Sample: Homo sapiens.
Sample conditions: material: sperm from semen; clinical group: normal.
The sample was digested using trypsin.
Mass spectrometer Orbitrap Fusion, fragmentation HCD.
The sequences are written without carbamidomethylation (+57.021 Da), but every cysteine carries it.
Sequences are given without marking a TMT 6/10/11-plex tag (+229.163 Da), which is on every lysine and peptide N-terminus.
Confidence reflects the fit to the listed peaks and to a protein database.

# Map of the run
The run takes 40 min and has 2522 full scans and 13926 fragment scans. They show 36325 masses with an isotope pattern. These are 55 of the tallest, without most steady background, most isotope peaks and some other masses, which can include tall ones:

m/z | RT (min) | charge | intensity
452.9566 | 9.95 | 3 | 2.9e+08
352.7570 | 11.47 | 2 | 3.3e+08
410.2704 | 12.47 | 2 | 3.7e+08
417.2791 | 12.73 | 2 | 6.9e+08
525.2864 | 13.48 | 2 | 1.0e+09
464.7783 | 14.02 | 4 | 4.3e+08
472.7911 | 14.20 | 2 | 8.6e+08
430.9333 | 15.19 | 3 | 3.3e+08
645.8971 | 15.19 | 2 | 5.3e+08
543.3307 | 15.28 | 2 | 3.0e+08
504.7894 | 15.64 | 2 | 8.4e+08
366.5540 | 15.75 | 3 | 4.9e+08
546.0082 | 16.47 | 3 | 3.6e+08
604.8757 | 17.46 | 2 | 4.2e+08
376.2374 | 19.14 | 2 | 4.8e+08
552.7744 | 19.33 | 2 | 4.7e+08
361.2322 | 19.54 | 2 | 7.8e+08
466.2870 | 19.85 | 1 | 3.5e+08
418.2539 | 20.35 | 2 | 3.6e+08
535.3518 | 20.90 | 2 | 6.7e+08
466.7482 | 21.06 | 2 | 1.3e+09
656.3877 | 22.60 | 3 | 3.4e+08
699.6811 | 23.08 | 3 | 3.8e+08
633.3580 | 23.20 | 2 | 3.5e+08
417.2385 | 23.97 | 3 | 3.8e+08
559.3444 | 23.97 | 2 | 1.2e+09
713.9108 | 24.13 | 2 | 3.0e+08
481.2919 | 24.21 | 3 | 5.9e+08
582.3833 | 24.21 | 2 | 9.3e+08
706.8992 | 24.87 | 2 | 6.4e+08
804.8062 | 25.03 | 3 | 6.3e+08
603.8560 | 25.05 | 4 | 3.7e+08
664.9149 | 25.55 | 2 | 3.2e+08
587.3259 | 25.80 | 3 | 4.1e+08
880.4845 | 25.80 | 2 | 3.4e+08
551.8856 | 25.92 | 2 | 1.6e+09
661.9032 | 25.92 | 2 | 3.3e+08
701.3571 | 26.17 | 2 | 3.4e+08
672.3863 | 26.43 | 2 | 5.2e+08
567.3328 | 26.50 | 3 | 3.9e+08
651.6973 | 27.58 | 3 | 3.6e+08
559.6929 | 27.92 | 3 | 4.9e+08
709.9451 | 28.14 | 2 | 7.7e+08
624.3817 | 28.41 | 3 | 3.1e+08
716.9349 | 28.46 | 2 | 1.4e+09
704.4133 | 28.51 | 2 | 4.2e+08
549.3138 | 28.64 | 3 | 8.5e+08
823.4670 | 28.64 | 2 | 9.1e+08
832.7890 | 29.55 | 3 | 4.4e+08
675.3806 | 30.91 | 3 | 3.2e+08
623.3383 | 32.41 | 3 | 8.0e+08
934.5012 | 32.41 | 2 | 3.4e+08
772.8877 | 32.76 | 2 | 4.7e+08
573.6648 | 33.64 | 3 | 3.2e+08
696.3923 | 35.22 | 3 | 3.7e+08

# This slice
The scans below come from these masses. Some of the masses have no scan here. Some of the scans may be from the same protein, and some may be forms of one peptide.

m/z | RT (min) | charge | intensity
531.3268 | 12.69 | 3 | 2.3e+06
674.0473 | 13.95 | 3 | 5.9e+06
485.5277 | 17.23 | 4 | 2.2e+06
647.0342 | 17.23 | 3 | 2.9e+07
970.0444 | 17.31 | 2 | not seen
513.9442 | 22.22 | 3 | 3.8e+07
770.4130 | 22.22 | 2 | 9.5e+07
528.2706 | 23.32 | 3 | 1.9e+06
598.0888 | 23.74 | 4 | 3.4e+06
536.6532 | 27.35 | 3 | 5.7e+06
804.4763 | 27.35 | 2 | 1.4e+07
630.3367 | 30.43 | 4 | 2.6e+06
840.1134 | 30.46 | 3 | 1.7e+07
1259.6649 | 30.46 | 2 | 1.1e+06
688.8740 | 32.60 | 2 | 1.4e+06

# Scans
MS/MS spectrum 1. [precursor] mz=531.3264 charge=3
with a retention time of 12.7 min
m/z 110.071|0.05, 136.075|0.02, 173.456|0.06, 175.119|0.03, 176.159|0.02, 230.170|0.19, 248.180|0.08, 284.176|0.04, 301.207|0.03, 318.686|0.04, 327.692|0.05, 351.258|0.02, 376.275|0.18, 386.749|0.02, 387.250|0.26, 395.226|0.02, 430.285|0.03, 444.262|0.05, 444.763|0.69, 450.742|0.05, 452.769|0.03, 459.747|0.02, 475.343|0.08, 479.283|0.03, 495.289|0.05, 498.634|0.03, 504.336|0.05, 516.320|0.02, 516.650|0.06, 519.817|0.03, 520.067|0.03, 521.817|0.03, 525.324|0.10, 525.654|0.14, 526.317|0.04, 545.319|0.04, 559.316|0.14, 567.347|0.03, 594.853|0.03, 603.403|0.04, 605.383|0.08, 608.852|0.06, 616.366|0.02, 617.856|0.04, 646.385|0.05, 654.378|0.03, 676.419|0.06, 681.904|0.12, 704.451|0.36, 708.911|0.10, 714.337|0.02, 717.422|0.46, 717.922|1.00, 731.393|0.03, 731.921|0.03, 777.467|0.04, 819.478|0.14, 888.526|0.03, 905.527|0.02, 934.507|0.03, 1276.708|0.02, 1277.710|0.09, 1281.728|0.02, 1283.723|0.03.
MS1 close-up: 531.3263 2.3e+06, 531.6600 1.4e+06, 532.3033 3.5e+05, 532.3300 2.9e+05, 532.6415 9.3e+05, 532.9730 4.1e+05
Explained peaks:
* 376.28 = y1 +K
* 475.34 = y2 +V
* 603.40 = y3 +Q
* 704.45 = y4 +T
* 819.48 = y5 +D
* 934.51 = y6 +D
* 646.39 = y7^2+ +K
* 301.21 = b1 +A
* 387.25 = b3^2+ +KD
* 888.53 = b4 +D
* 444.76 = b4^2+
* 495.29 = b5^2+ +T
* 559.32 = b6^2+ +Q
* 608.85 = b7^2+ +V
* 525.32 = precursor-18^3+
* 525.65 = precursor-17^3+
* 230.17 = whole tag
ID: AKDDTQVK (99%)
Protein: UDP-glucose:glycoprotein glucosyltransferase 1 (UGGT1, Q9NYU2)

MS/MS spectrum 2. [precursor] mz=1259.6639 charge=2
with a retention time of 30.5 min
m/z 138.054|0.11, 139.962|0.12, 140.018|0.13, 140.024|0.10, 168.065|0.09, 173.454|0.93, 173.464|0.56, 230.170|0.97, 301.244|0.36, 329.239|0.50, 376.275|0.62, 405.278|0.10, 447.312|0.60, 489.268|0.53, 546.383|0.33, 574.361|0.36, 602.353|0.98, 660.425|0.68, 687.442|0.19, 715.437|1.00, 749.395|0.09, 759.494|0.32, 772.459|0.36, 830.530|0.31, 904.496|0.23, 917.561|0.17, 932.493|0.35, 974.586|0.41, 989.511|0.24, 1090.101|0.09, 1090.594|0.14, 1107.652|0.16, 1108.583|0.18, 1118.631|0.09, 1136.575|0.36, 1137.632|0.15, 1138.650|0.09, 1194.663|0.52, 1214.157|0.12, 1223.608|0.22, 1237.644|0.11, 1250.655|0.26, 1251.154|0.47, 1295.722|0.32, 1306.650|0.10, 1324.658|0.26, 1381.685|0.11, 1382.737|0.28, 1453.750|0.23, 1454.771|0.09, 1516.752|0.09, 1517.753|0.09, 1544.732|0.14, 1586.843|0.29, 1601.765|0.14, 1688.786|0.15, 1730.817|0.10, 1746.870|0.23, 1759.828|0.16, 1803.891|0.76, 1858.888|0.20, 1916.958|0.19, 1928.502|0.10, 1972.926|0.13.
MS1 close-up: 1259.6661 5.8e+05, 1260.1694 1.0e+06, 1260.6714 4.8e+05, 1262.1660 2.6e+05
Explained peaks:
* 376.28 = y1 +K
* 447.31 = y2 +A
* 546.38 = y3 +V
* 660.43 = y4 +N
* 759.49 = y5 +V
* 830.53 = y6 +A
* 917.56 = y7 +S
* 974.59 = y8 +G
* 1137.63 = y9 +Y
* 1194.66 = y10 +G
* 1295.72 = y11 +T
* 1382.74 = y12 +S
* 1586.84 = y14 +GF
* 1746.87 = y15 +C
* 1803.89 = y16 +G
* 1916.96 = y17 +I
* 329.24 = b1 +V
* 489.27 = b2 +C
* 602.35 = b3 +L
* 715.44 = b4 +I
* 772.46 = b5 +G
* 932.49 = b6 +C
* 989.51 = b7 +G
* 1136.58 = b8 +F
* 1223.61 = b9 +S
* 1324.66 = b10 +T
* 1381.69 = b11 +G
* 1544.73 = b12 +Y
* 1601.77 = b13 +G
* 1688.79 = b14 +S
* 1759.83 = b15 +A
* 1858.89 = b16 +V
* 1972.93 = b17 +N
* 1306.65 = b10-18
* 301.24 = a1
* 574.36 = a3
* 687.44 = a4
* 904.50 = a6
* 1108.58 = a8
* 1516.75 = a12
* 1250.66 = precursor-18^2+
* 1251.15 = precursor-17^2+
* 230.17 = whole tag
* 1517.75 = a12 isotope
ID: VCLIGCGFSTGYGSAVNVAK (99%)
Protein: All-trans-retinol dehydrogenase [NAD(+)] ADH1B (ADH1B, P00325) (or a close relative)

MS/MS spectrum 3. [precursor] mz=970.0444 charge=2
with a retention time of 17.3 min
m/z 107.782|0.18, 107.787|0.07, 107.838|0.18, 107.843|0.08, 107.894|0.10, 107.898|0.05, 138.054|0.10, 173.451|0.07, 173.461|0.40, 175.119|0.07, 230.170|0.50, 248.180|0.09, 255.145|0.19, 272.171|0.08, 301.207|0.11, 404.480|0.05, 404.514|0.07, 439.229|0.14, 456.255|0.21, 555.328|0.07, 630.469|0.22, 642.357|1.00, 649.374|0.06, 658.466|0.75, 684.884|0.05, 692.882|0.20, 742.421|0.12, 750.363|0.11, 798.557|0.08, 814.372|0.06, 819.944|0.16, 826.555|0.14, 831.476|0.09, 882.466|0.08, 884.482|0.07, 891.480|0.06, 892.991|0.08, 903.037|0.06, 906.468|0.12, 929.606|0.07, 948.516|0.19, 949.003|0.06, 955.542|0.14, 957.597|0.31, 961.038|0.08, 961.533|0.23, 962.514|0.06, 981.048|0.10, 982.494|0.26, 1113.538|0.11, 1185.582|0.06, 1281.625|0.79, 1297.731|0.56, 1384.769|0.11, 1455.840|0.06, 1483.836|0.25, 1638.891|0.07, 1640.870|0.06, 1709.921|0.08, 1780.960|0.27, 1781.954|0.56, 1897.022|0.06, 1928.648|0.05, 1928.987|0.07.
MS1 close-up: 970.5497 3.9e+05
Explained peaks:
* 175.12 = y1 +R
* 272.17 = y2 +P
* 456.26 = y4 +PS
* 555.33 = y5 +V
* 642.36 = y6 +S
* 982.49 = y9 +PQD
* 1113.54 = y10 +M
* 1281.63 = y12 +PA
* 1638.89 = y13 +K
* 819.94 = y13^2+
* 301.21 = b1 +A
* 658.47 = b2 +K
* 826.56 = b4 +PA
* 957.60 = b5 +M
* 1297.73 = b8 +PQD
* 649.37 = b8^2+
* 1384.77 = b9 +S
* 692.88 = b9^2+
* 1483.84 = b10 +V
* 742.42 = b10^2+
* 255.15 = y2-17
* 439.23 = y4-17
* 630.47 = a2
* 798.56 = a4
* 929.61 = a5
* 1455.84 = a10
* 961.04 = precursor-18^2+
* 961.53 = precursor-17^2+
* 230.17 = whole tag
ID: AKPAMPQDSVPSPR (99%)
Protein: ATP-citrate synthase (ACLY, P53396)

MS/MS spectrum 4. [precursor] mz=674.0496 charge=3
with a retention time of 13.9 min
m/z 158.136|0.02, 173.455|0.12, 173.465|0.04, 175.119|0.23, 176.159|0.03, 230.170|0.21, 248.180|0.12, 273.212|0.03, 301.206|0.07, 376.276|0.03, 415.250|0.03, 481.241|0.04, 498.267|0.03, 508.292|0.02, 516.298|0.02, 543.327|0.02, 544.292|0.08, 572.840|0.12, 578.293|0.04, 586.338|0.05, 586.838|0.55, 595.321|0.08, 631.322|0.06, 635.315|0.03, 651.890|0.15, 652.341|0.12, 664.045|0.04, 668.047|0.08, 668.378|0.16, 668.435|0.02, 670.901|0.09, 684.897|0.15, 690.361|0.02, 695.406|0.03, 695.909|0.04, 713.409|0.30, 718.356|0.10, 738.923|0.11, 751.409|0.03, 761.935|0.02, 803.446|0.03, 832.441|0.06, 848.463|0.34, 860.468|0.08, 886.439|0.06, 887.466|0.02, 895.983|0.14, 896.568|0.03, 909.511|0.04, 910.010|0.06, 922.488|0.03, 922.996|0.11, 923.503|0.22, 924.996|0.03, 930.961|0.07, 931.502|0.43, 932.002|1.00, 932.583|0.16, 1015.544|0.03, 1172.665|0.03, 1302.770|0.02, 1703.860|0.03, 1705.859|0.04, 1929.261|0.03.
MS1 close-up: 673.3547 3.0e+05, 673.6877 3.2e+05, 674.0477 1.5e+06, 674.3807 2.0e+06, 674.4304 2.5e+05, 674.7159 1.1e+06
Explained peaks:
* 175.12 = y1 +R
* 498.27 = y4 +PPE
* 595.32 = y5 +P
* 652.34 = y6 +G
* 751.41 = y7 +V
* 848.46 = y8 +P
* 1302.77 = y10 +PK
* 651.89 = y10^2+
* 695.41 = y11^2+ +S
* 738.92 = y12^2+ +S
* 803.45 = y13^2+ +E
* 860.47 = y14^2+ +N
* 301.21 = b1 +A
* 415.25 = b2 +N
* 544.29 = b3 +E
* 631.32 = b4 +S
* 718.36 = b5 +S
* 1172.67 = b7 +PK
* 586.84 = b7^2+
* 684.90 = b9^2+ +PV
* 713.41 = b10^2+ +G
* 761.94 = b11^2+ +P
* 923.50 = b14^2+ +PPE
* 481.24 = y4-17
* 578.29 = y5-17
* 635.32 = y6-17
* 273.21 = a1
* 516.30 = a3
* 690.36 = a5
* 668.05 = precursor-18^3+
* 230.17 = whole tag
* 668.38 = precursor-18^3+ isotope
* 695.91 = y11^2+ isotope
ID: ANESSPKPVGPPPER (99%)
Protein: Allograft inflammatory factor 1-like (AIF1L, Q9BQI0)

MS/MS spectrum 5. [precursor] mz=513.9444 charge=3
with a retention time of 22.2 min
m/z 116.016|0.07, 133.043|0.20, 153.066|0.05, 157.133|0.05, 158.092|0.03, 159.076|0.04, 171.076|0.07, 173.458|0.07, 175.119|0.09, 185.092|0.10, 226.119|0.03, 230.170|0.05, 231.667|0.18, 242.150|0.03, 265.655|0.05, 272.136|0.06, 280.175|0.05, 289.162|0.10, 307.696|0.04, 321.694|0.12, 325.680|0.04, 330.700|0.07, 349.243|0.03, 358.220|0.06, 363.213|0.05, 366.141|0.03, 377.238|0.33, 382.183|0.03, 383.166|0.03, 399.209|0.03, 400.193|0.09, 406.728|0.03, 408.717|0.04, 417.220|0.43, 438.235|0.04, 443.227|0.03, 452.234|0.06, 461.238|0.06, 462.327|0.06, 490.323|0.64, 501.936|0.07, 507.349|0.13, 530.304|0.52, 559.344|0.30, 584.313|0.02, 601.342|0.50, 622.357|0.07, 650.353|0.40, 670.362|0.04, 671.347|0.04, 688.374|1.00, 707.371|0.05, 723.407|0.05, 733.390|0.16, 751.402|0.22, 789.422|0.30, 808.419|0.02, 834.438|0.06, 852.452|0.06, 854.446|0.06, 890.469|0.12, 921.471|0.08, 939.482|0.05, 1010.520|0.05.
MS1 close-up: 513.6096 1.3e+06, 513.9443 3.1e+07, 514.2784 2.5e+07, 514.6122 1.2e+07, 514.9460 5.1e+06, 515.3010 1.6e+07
Explained peaks:
* 175.12 = y1 +R
* 289.16 = y2 +N
* 417.22 = y3 +Q
* 530.30 = y4 +I
* 265.66 = y4^2+
* 601.34 = y5 +A
* 688.37 = y6 +S
* 789.42 = y7 +T
* 890.47 = y8 +T
* 377.24 = b1 +F
* 490.32 = b2 +I
* 650.35 = b3 +C
* 751.40 = b4 +T
* 852.45 = b5 +T
* 939.48 = b6 +S
* 1010.52 = b7 +A
* 158.09 = y1-17
* 272.14 = y2-17
* 399.21 = y3-18
* 400.19 = y3-17
* 584.31 = y5-17
* 670.36 = y6-18
* 671.35 = y6-17
* 733.39 = b4-18
* 834.44 = b5-18
* 921.47 = b6-18
* 349.24 = a1
* 462.33 = a2
* 622.36 = a3
* 723.41 = a4
* 159.08 = int. SA
* 242.15 = int. IQ
* 133.04 = imm C(cam)
* 230.17 = whole tag
ID: FICTTSAIQNR (99%)
Protein: ATP-citrate synthase (ACLY, P53396)

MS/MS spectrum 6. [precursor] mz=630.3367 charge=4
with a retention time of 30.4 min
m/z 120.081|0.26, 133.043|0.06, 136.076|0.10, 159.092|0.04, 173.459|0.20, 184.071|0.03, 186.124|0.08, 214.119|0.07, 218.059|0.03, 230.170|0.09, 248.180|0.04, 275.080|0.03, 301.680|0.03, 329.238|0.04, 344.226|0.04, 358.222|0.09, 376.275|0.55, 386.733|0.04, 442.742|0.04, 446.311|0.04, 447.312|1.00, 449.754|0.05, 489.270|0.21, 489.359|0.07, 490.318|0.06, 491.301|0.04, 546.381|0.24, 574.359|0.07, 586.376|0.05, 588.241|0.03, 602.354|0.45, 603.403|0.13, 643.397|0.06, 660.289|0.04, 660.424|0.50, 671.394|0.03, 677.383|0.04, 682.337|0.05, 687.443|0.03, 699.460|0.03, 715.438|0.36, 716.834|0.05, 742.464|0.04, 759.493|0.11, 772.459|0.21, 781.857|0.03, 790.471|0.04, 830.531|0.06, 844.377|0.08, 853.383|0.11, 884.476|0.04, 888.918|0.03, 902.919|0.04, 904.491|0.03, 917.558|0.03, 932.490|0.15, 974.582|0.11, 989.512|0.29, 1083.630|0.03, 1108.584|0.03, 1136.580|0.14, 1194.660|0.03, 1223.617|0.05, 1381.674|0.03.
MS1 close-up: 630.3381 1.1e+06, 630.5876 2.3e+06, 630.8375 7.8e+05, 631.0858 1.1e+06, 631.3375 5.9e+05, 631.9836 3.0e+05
Same neutral mass as scan 2, at another charge and at about the same time. Recurring here: that scan's y2, y3, y4, y5, y6, y7, y8 and y10.
Explained peaks:
* 376.28 = y1 +K
* 447.31 = y2 +A
* 546.38 = y3 +V
* 660.42 = y4 +N
* 759.49 = y5 +V
* 830.53 = y6 +A
* 917.56 = y7 +S
* 974.58 = y8 +G
* 1194.66 = y10 +GY
* 329.24 = b1 +V
* 489.27 = b2 +C
* 602.35 = b3 +L
* 715.44 = b4 +I
* 772.46 = b5 +G
* 932.49 = b6 +C
* 989.51 = b7 +G
* 1136.58 = b8 +F
* 1223.62 = b9 +S
* 1381.67 = b11 +TG
* 643.40 = y4-17
* 742.46 = y5-17
* 574.36 = a3
* 687.44 = a4
* 904.49 = a6
* 1108.58 = a8
* 186.12 = int. VN-28
* 214.12 = int. VN
* 218.06 = int. GC
* 275.08 = int. GCG
* 120.08 = imm F
* 133.04 = imm C(cam)
* 136.08 = imm Y
* 230.17 = whole tag
ID: VCLIGCGFSTGYGSAVNVAK (99%)
Protein: All-trans-retinol dehydrogenase [NAD(+)] ADH1B (ADH1B, P00325) (or a close relative)

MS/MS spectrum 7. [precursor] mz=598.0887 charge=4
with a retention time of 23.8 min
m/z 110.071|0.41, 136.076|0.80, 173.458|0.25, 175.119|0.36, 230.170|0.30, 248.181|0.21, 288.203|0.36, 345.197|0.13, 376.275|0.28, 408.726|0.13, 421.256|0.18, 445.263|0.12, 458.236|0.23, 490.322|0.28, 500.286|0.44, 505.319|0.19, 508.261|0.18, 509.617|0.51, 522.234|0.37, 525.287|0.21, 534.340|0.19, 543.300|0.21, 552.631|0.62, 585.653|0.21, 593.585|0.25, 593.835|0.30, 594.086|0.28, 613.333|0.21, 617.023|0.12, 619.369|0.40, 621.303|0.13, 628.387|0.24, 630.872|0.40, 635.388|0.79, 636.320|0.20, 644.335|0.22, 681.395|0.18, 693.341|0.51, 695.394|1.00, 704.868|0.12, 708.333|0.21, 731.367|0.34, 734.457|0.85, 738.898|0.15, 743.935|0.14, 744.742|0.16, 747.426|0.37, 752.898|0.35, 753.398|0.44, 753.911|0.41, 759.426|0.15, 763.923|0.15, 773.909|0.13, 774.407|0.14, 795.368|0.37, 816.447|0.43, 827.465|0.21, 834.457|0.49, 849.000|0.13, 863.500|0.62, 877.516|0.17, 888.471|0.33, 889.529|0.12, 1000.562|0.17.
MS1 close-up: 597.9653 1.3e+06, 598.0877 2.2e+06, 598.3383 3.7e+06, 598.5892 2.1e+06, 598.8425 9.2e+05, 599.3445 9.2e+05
Explained peaks:
* 175.12 = y1 +R
* 421.26 = y3 +FV
* 534.34 = y4 +I
* 635.39 = y5 +T
* 734.46 = y6 +V
* 863.50 = y7 +E
* 1000.56 = y8 +H
* 743.94 = y10^2+ +KE
* 849.00 = y12^2+ +PL
* 877.52 = y13^2+ +G
* 345.20 = b1 +D
* 508.26 = b2 +Y
* 636.32 = b3 +Q
* 693.34 = b4 +G
* 630.87 = b7^2+ +PLK
* 695.39 = b8^2+ +E
* 763.92 = b9^2+ +H
* 509.62 = b9^3+
* 552.63 = b10^3+ +E
* 585.65 = b11^3+ +V
* 593.59 = precursor-18^4+
* 593.84 = precursor-17^4+
* 110.07 = imm H
* 136.08 = imm Y
* 230.17 = whole tag
* 594.09 = precursor-17^4+ isotope
ID: DYQGPLKEHEVTIFVR (99%)
Protein: ATP-citrate synthase (ACLY, P53396)

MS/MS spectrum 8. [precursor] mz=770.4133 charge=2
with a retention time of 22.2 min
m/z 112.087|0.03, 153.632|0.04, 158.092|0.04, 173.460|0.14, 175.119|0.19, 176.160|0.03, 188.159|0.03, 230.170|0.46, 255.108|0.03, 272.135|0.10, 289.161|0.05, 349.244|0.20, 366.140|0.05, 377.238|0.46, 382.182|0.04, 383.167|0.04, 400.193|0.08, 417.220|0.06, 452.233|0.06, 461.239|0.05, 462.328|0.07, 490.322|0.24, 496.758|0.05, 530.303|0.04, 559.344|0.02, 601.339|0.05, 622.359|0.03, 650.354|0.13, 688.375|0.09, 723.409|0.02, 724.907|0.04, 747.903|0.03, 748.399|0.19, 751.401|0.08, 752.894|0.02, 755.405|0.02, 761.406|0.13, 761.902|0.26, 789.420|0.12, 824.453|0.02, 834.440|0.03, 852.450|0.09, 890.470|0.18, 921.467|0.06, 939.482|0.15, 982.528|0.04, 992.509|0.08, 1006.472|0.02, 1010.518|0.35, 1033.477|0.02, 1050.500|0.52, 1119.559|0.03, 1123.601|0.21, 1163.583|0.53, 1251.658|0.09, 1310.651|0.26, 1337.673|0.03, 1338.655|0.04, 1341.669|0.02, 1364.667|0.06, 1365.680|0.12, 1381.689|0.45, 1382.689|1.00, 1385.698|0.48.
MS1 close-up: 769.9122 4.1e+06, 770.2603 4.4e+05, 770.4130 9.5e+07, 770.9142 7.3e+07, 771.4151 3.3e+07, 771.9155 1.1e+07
The same neutral mass as scan 5, at another charge and at about the same time. The peaks in common include scan 5's y1, y2, y3, y4, y5, y6, y7 and y8.
Explained peaks:
* 175.12 = y1 +R
* 289.16 = y2 +N
* 417.22 = y3 +Q
* 530.30 = y4 +I
* 601.34 = y5 +A
* 688.38 = y6 +S
* 789.42 = y7 +T
* 890.47 = y8 +T
* 1050.50 = y9 +C
* 1163.58 = y10 +I
* 377.24 = b1 +F
* 490.32 = b2 +I
* 650.35 = b3 +C
* 751.40 = b4 +T
* 852.45 = b5 +T
* 939.48 = b6 +S
* 1010.52 = b7 +A
* 1123.60 = b8 +I
* 1251.66 = b9 +Q
* 158.09 = y1-17
* 272.14 = y2-17
* 400.19 = y3-17
* 1033.48 = y9-17
* 834.44 = b5-18
* 921.47 = b6-18
* 992.51 = b7-18
* 349.24 = a1
* 462.33 = a2
* 622.36 = a3
* 723.41 = a4
* 824.45 = a5
* 982.53 = a7
* 761.41 = precursor-18^2+
* 761.90 = precursor-17^2+
* 112.09 = imm R-17
* 230.17 = whole tag
ID: FICTTSAIQNR (99%)
Protein: ATP-citrate synthase (ACLY, P53396)

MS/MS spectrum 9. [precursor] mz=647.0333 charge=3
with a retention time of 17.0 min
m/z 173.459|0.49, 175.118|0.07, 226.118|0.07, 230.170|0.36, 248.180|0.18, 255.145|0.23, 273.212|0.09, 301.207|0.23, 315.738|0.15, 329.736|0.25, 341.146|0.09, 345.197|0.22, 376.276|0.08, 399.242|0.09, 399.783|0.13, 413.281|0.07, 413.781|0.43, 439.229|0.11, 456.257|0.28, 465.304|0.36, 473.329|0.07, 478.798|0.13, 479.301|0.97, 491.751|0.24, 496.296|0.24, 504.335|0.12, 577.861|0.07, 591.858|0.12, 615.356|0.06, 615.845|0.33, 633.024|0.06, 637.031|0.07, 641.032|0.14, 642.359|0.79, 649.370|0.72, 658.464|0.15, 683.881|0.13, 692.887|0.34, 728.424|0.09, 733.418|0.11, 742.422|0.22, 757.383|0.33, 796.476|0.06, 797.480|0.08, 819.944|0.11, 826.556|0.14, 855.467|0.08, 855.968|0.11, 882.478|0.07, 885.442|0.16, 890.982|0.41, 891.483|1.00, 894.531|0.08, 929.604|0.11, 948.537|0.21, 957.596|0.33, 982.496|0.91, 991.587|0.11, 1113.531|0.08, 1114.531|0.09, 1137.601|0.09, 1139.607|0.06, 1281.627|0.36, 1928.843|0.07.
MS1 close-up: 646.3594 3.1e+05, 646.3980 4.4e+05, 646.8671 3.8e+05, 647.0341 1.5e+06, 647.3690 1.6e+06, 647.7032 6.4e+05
The same neutral mass as scan 3, at another charge and at about the same time. Shared peaks include that scan's b10^2+, y1, y4, y6, y9, y10, y12 and y13^2+.
Explained peaks:
* 175.12 = y1 +R
* 456.26 = y4 +PSP
* 642.36 = y6 +SV
* 757.38 = y7 +D
* 885.44 = y8 +Q
* 982.50 = y9 +P
* 491.75 = y9^2+
* 1113.53 = y10 +M
* 1281.63 = y12 +PA
* 819.94 = y13^2+ +K
* 301.21 = b1 +A
* 658.46 = b2 +K
* 329.74 = b2^2+
* 826.56 = b4 +PA
* 413.78 = b4^2+
* 957.60 = b5 +M
* 479.30 = b5^2+
* 591.86 = b7^2+ +PQ
* 649.37 = b8^2+ +D
* 692.89 = b9^2+ +S
* 742.42 = b10^2+ +V
* 255.15 = y2-17
* 439.23 = y4-17
* 683.88 = b9-18^2+
* 733.42 = b10-18^2+
* 273.21 = a1
* 929.60 = a5
* 641.03 = precursor-18^3+
* 226.12 = int. PQ
* 341.15 = int. PQD
* 230.17 = whole tag
* 1114.53 = y10 isotope
ID: AKPAMPQDSVPSPR (99%)
Protein: ATP-citrate synthase (ACLY, P53396)

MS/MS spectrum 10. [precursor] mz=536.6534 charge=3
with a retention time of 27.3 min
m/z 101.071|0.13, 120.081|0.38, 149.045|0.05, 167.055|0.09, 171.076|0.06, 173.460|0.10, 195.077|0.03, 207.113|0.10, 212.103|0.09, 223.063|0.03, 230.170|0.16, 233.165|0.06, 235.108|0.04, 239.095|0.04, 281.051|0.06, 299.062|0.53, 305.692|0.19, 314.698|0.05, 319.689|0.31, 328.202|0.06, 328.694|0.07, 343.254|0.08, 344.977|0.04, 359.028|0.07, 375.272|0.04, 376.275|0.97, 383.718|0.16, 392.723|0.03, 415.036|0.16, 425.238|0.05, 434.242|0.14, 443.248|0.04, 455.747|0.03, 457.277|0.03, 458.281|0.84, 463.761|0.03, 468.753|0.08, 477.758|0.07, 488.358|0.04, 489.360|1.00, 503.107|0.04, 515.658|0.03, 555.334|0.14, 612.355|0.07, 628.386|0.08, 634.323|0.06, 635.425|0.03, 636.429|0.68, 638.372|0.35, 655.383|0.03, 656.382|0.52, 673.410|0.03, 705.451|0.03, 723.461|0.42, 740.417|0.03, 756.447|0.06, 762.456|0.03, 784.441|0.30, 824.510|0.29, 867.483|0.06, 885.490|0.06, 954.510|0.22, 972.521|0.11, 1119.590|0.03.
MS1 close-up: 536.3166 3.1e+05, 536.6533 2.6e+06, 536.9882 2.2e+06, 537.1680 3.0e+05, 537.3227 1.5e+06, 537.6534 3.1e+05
Explained peaks:
* 376.28 = y1 +K
* 489.36 = y2 +L
* 636.43 = y3 +F
* 723.46 = y4 +S
* 824.51 = y5 +T
* 343.25 = b1 +L
* 458.28 = b2 +D
* 555.33 = b3 +P
* 656.38 = b4 +T
* 784.44 = b5 +Q
* 885.49 = b6 +T
* 972.52 = b7 +S
* 1119.59 = b8 +F
* 705.45 = y4-18
* 638.37 = b4-18
* 867.48 = b6-18
* 954.51 = b7-18
* 628.39 = a4
* 756.45 = a5
* 207.11 = int. SF-28
* 235.11 = int. SF
* 101.07 = imm Q
* 120.08 = imm F
* 230.17 = whole tag
ID: LDPTQTSFLK (99%)
Protein: Protein NDRG2 (NDRG2, Q9UN36)

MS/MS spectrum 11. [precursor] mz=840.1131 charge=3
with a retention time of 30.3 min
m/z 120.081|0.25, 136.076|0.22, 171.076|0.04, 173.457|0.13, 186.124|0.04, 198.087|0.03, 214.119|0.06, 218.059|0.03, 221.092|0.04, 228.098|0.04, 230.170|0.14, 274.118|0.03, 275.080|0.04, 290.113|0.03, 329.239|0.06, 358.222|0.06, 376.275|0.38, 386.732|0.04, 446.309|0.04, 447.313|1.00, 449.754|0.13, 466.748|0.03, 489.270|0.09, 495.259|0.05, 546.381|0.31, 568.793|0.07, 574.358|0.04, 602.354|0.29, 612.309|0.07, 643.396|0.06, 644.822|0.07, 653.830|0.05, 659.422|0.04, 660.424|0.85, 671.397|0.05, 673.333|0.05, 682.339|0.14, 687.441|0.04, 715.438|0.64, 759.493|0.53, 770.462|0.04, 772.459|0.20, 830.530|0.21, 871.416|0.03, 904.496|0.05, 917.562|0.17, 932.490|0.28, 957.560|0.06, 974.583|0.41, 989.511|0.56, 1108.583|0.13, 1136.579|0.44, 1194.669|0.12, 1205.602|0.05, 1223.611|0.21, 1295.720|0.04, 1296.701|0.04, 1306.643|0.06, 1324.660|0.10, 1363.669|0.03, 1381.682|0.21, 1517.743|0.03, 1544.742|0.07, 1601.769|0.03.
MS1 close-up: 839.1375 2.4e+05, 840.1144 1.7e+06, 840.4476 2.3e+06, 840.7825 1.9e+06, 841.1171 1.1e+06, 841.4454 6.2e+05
The same neutral mass as scan 6, at another charge and at about the same time. The peaks in common include scan 6's y2, y3, y4, y5, y6, y7, y8 and y10.
Explained peaks:
* 376.28 = y1 +K
* 447.31 = y2 +A
* 546.38 = y3 +V
* 660.42 = y4 +N
* 759.49 = y5 +V
* 830.53 = y6 +A
* 917.56 = y7 +S
* 974.58 = y8 +G
* 1194.67 = y10 +GY
* 1295.72 = y11 +T
* 329.24 = b1 +V
* 489.27 = b2 +C
* 602.35 = b3 +L
* 715.44 = b4 +I
* 772.46 = b5 +G
* 932.49 = b6 +C
* 989.51 = b7 +G
* 1136.58 = b8 +F
* 1223.61 = b9 +S
* 1324.66 = b10 +T
* 1381.68 = b11 +G
* 1544.74 = b12 +Y
* 1601.77 = b13 +G
* 643.40 = y4-17
* 957.56 = y8-17
* 1205.60 = b9-18
* 1306.64 = b10-18
* 1363.67 = b11-18
* 574.36 = a3
* 687.44 = a4
* 904.50 = a6
* 1108.58 = a8
* 186.12 = int. VN-28
* 214.12 = int. VN
* 218.06 = int. GC
* 221.09 = int. GY
* 275.08 = int. GCG
* 120.08 = imm F
* 136.08 = imm Y
* 230.17 = whole tag
ID: VCLIGCGFSTGYGSAVNVAK (99%)
Protein: All-trans-retinol dehydrogenase [NAD(+)] ADH1B (ADH1B, P00325) (or a close relative)

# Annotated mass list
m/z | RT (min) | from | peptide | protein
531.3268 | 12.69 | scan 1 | AKDDTQVK | UGGT1
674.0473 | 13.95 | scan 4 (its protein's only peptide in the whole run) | ANESSPKPVGPPPER | AIF1L (rests on one peptide)
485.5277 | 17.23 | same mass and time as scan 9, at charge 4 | AKPAMPQDSVPSPR | ACLY
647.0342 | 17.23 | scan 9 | AKPAMPQDSVPSPR | ACLY
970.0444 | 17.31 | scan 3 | AKPAMPQDSVPSPR | ACLY
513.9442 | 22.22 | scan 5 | FICTTSAIQNR | ACLY
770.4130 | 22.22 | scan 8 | FICTTSAIQNR | ACLY
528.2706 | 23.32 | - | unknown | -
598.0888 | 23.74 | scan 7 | DYQGPLKEHEVTIFVR | ACLY
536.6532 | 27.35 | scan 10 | LDPTQTSFLK | NDRG2
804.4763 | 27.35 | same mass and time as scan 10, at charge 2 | LDPTQTSFLK | NDRG2
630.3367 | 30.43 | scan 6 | VCLIGCGFSTGYGSAVNVAK | ADH1B (or a close relative)
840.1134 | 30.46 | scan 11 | VCLIGCGFSTGYGSAVNVAK | ADH1B (or a close relative)
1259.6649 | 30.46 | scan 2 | VCLIGCGFSTGYGSAVNVAK | ADH1B (or a close relative)
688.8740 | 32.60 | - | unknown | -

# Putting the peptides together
- Scans 3, 5, 7, 8 and 9: 3 peptides of ATP-citrate synthase (ACLY, P53396). These scans cover residues 18-28, 363-378 and 470-483 of its 1101 residues.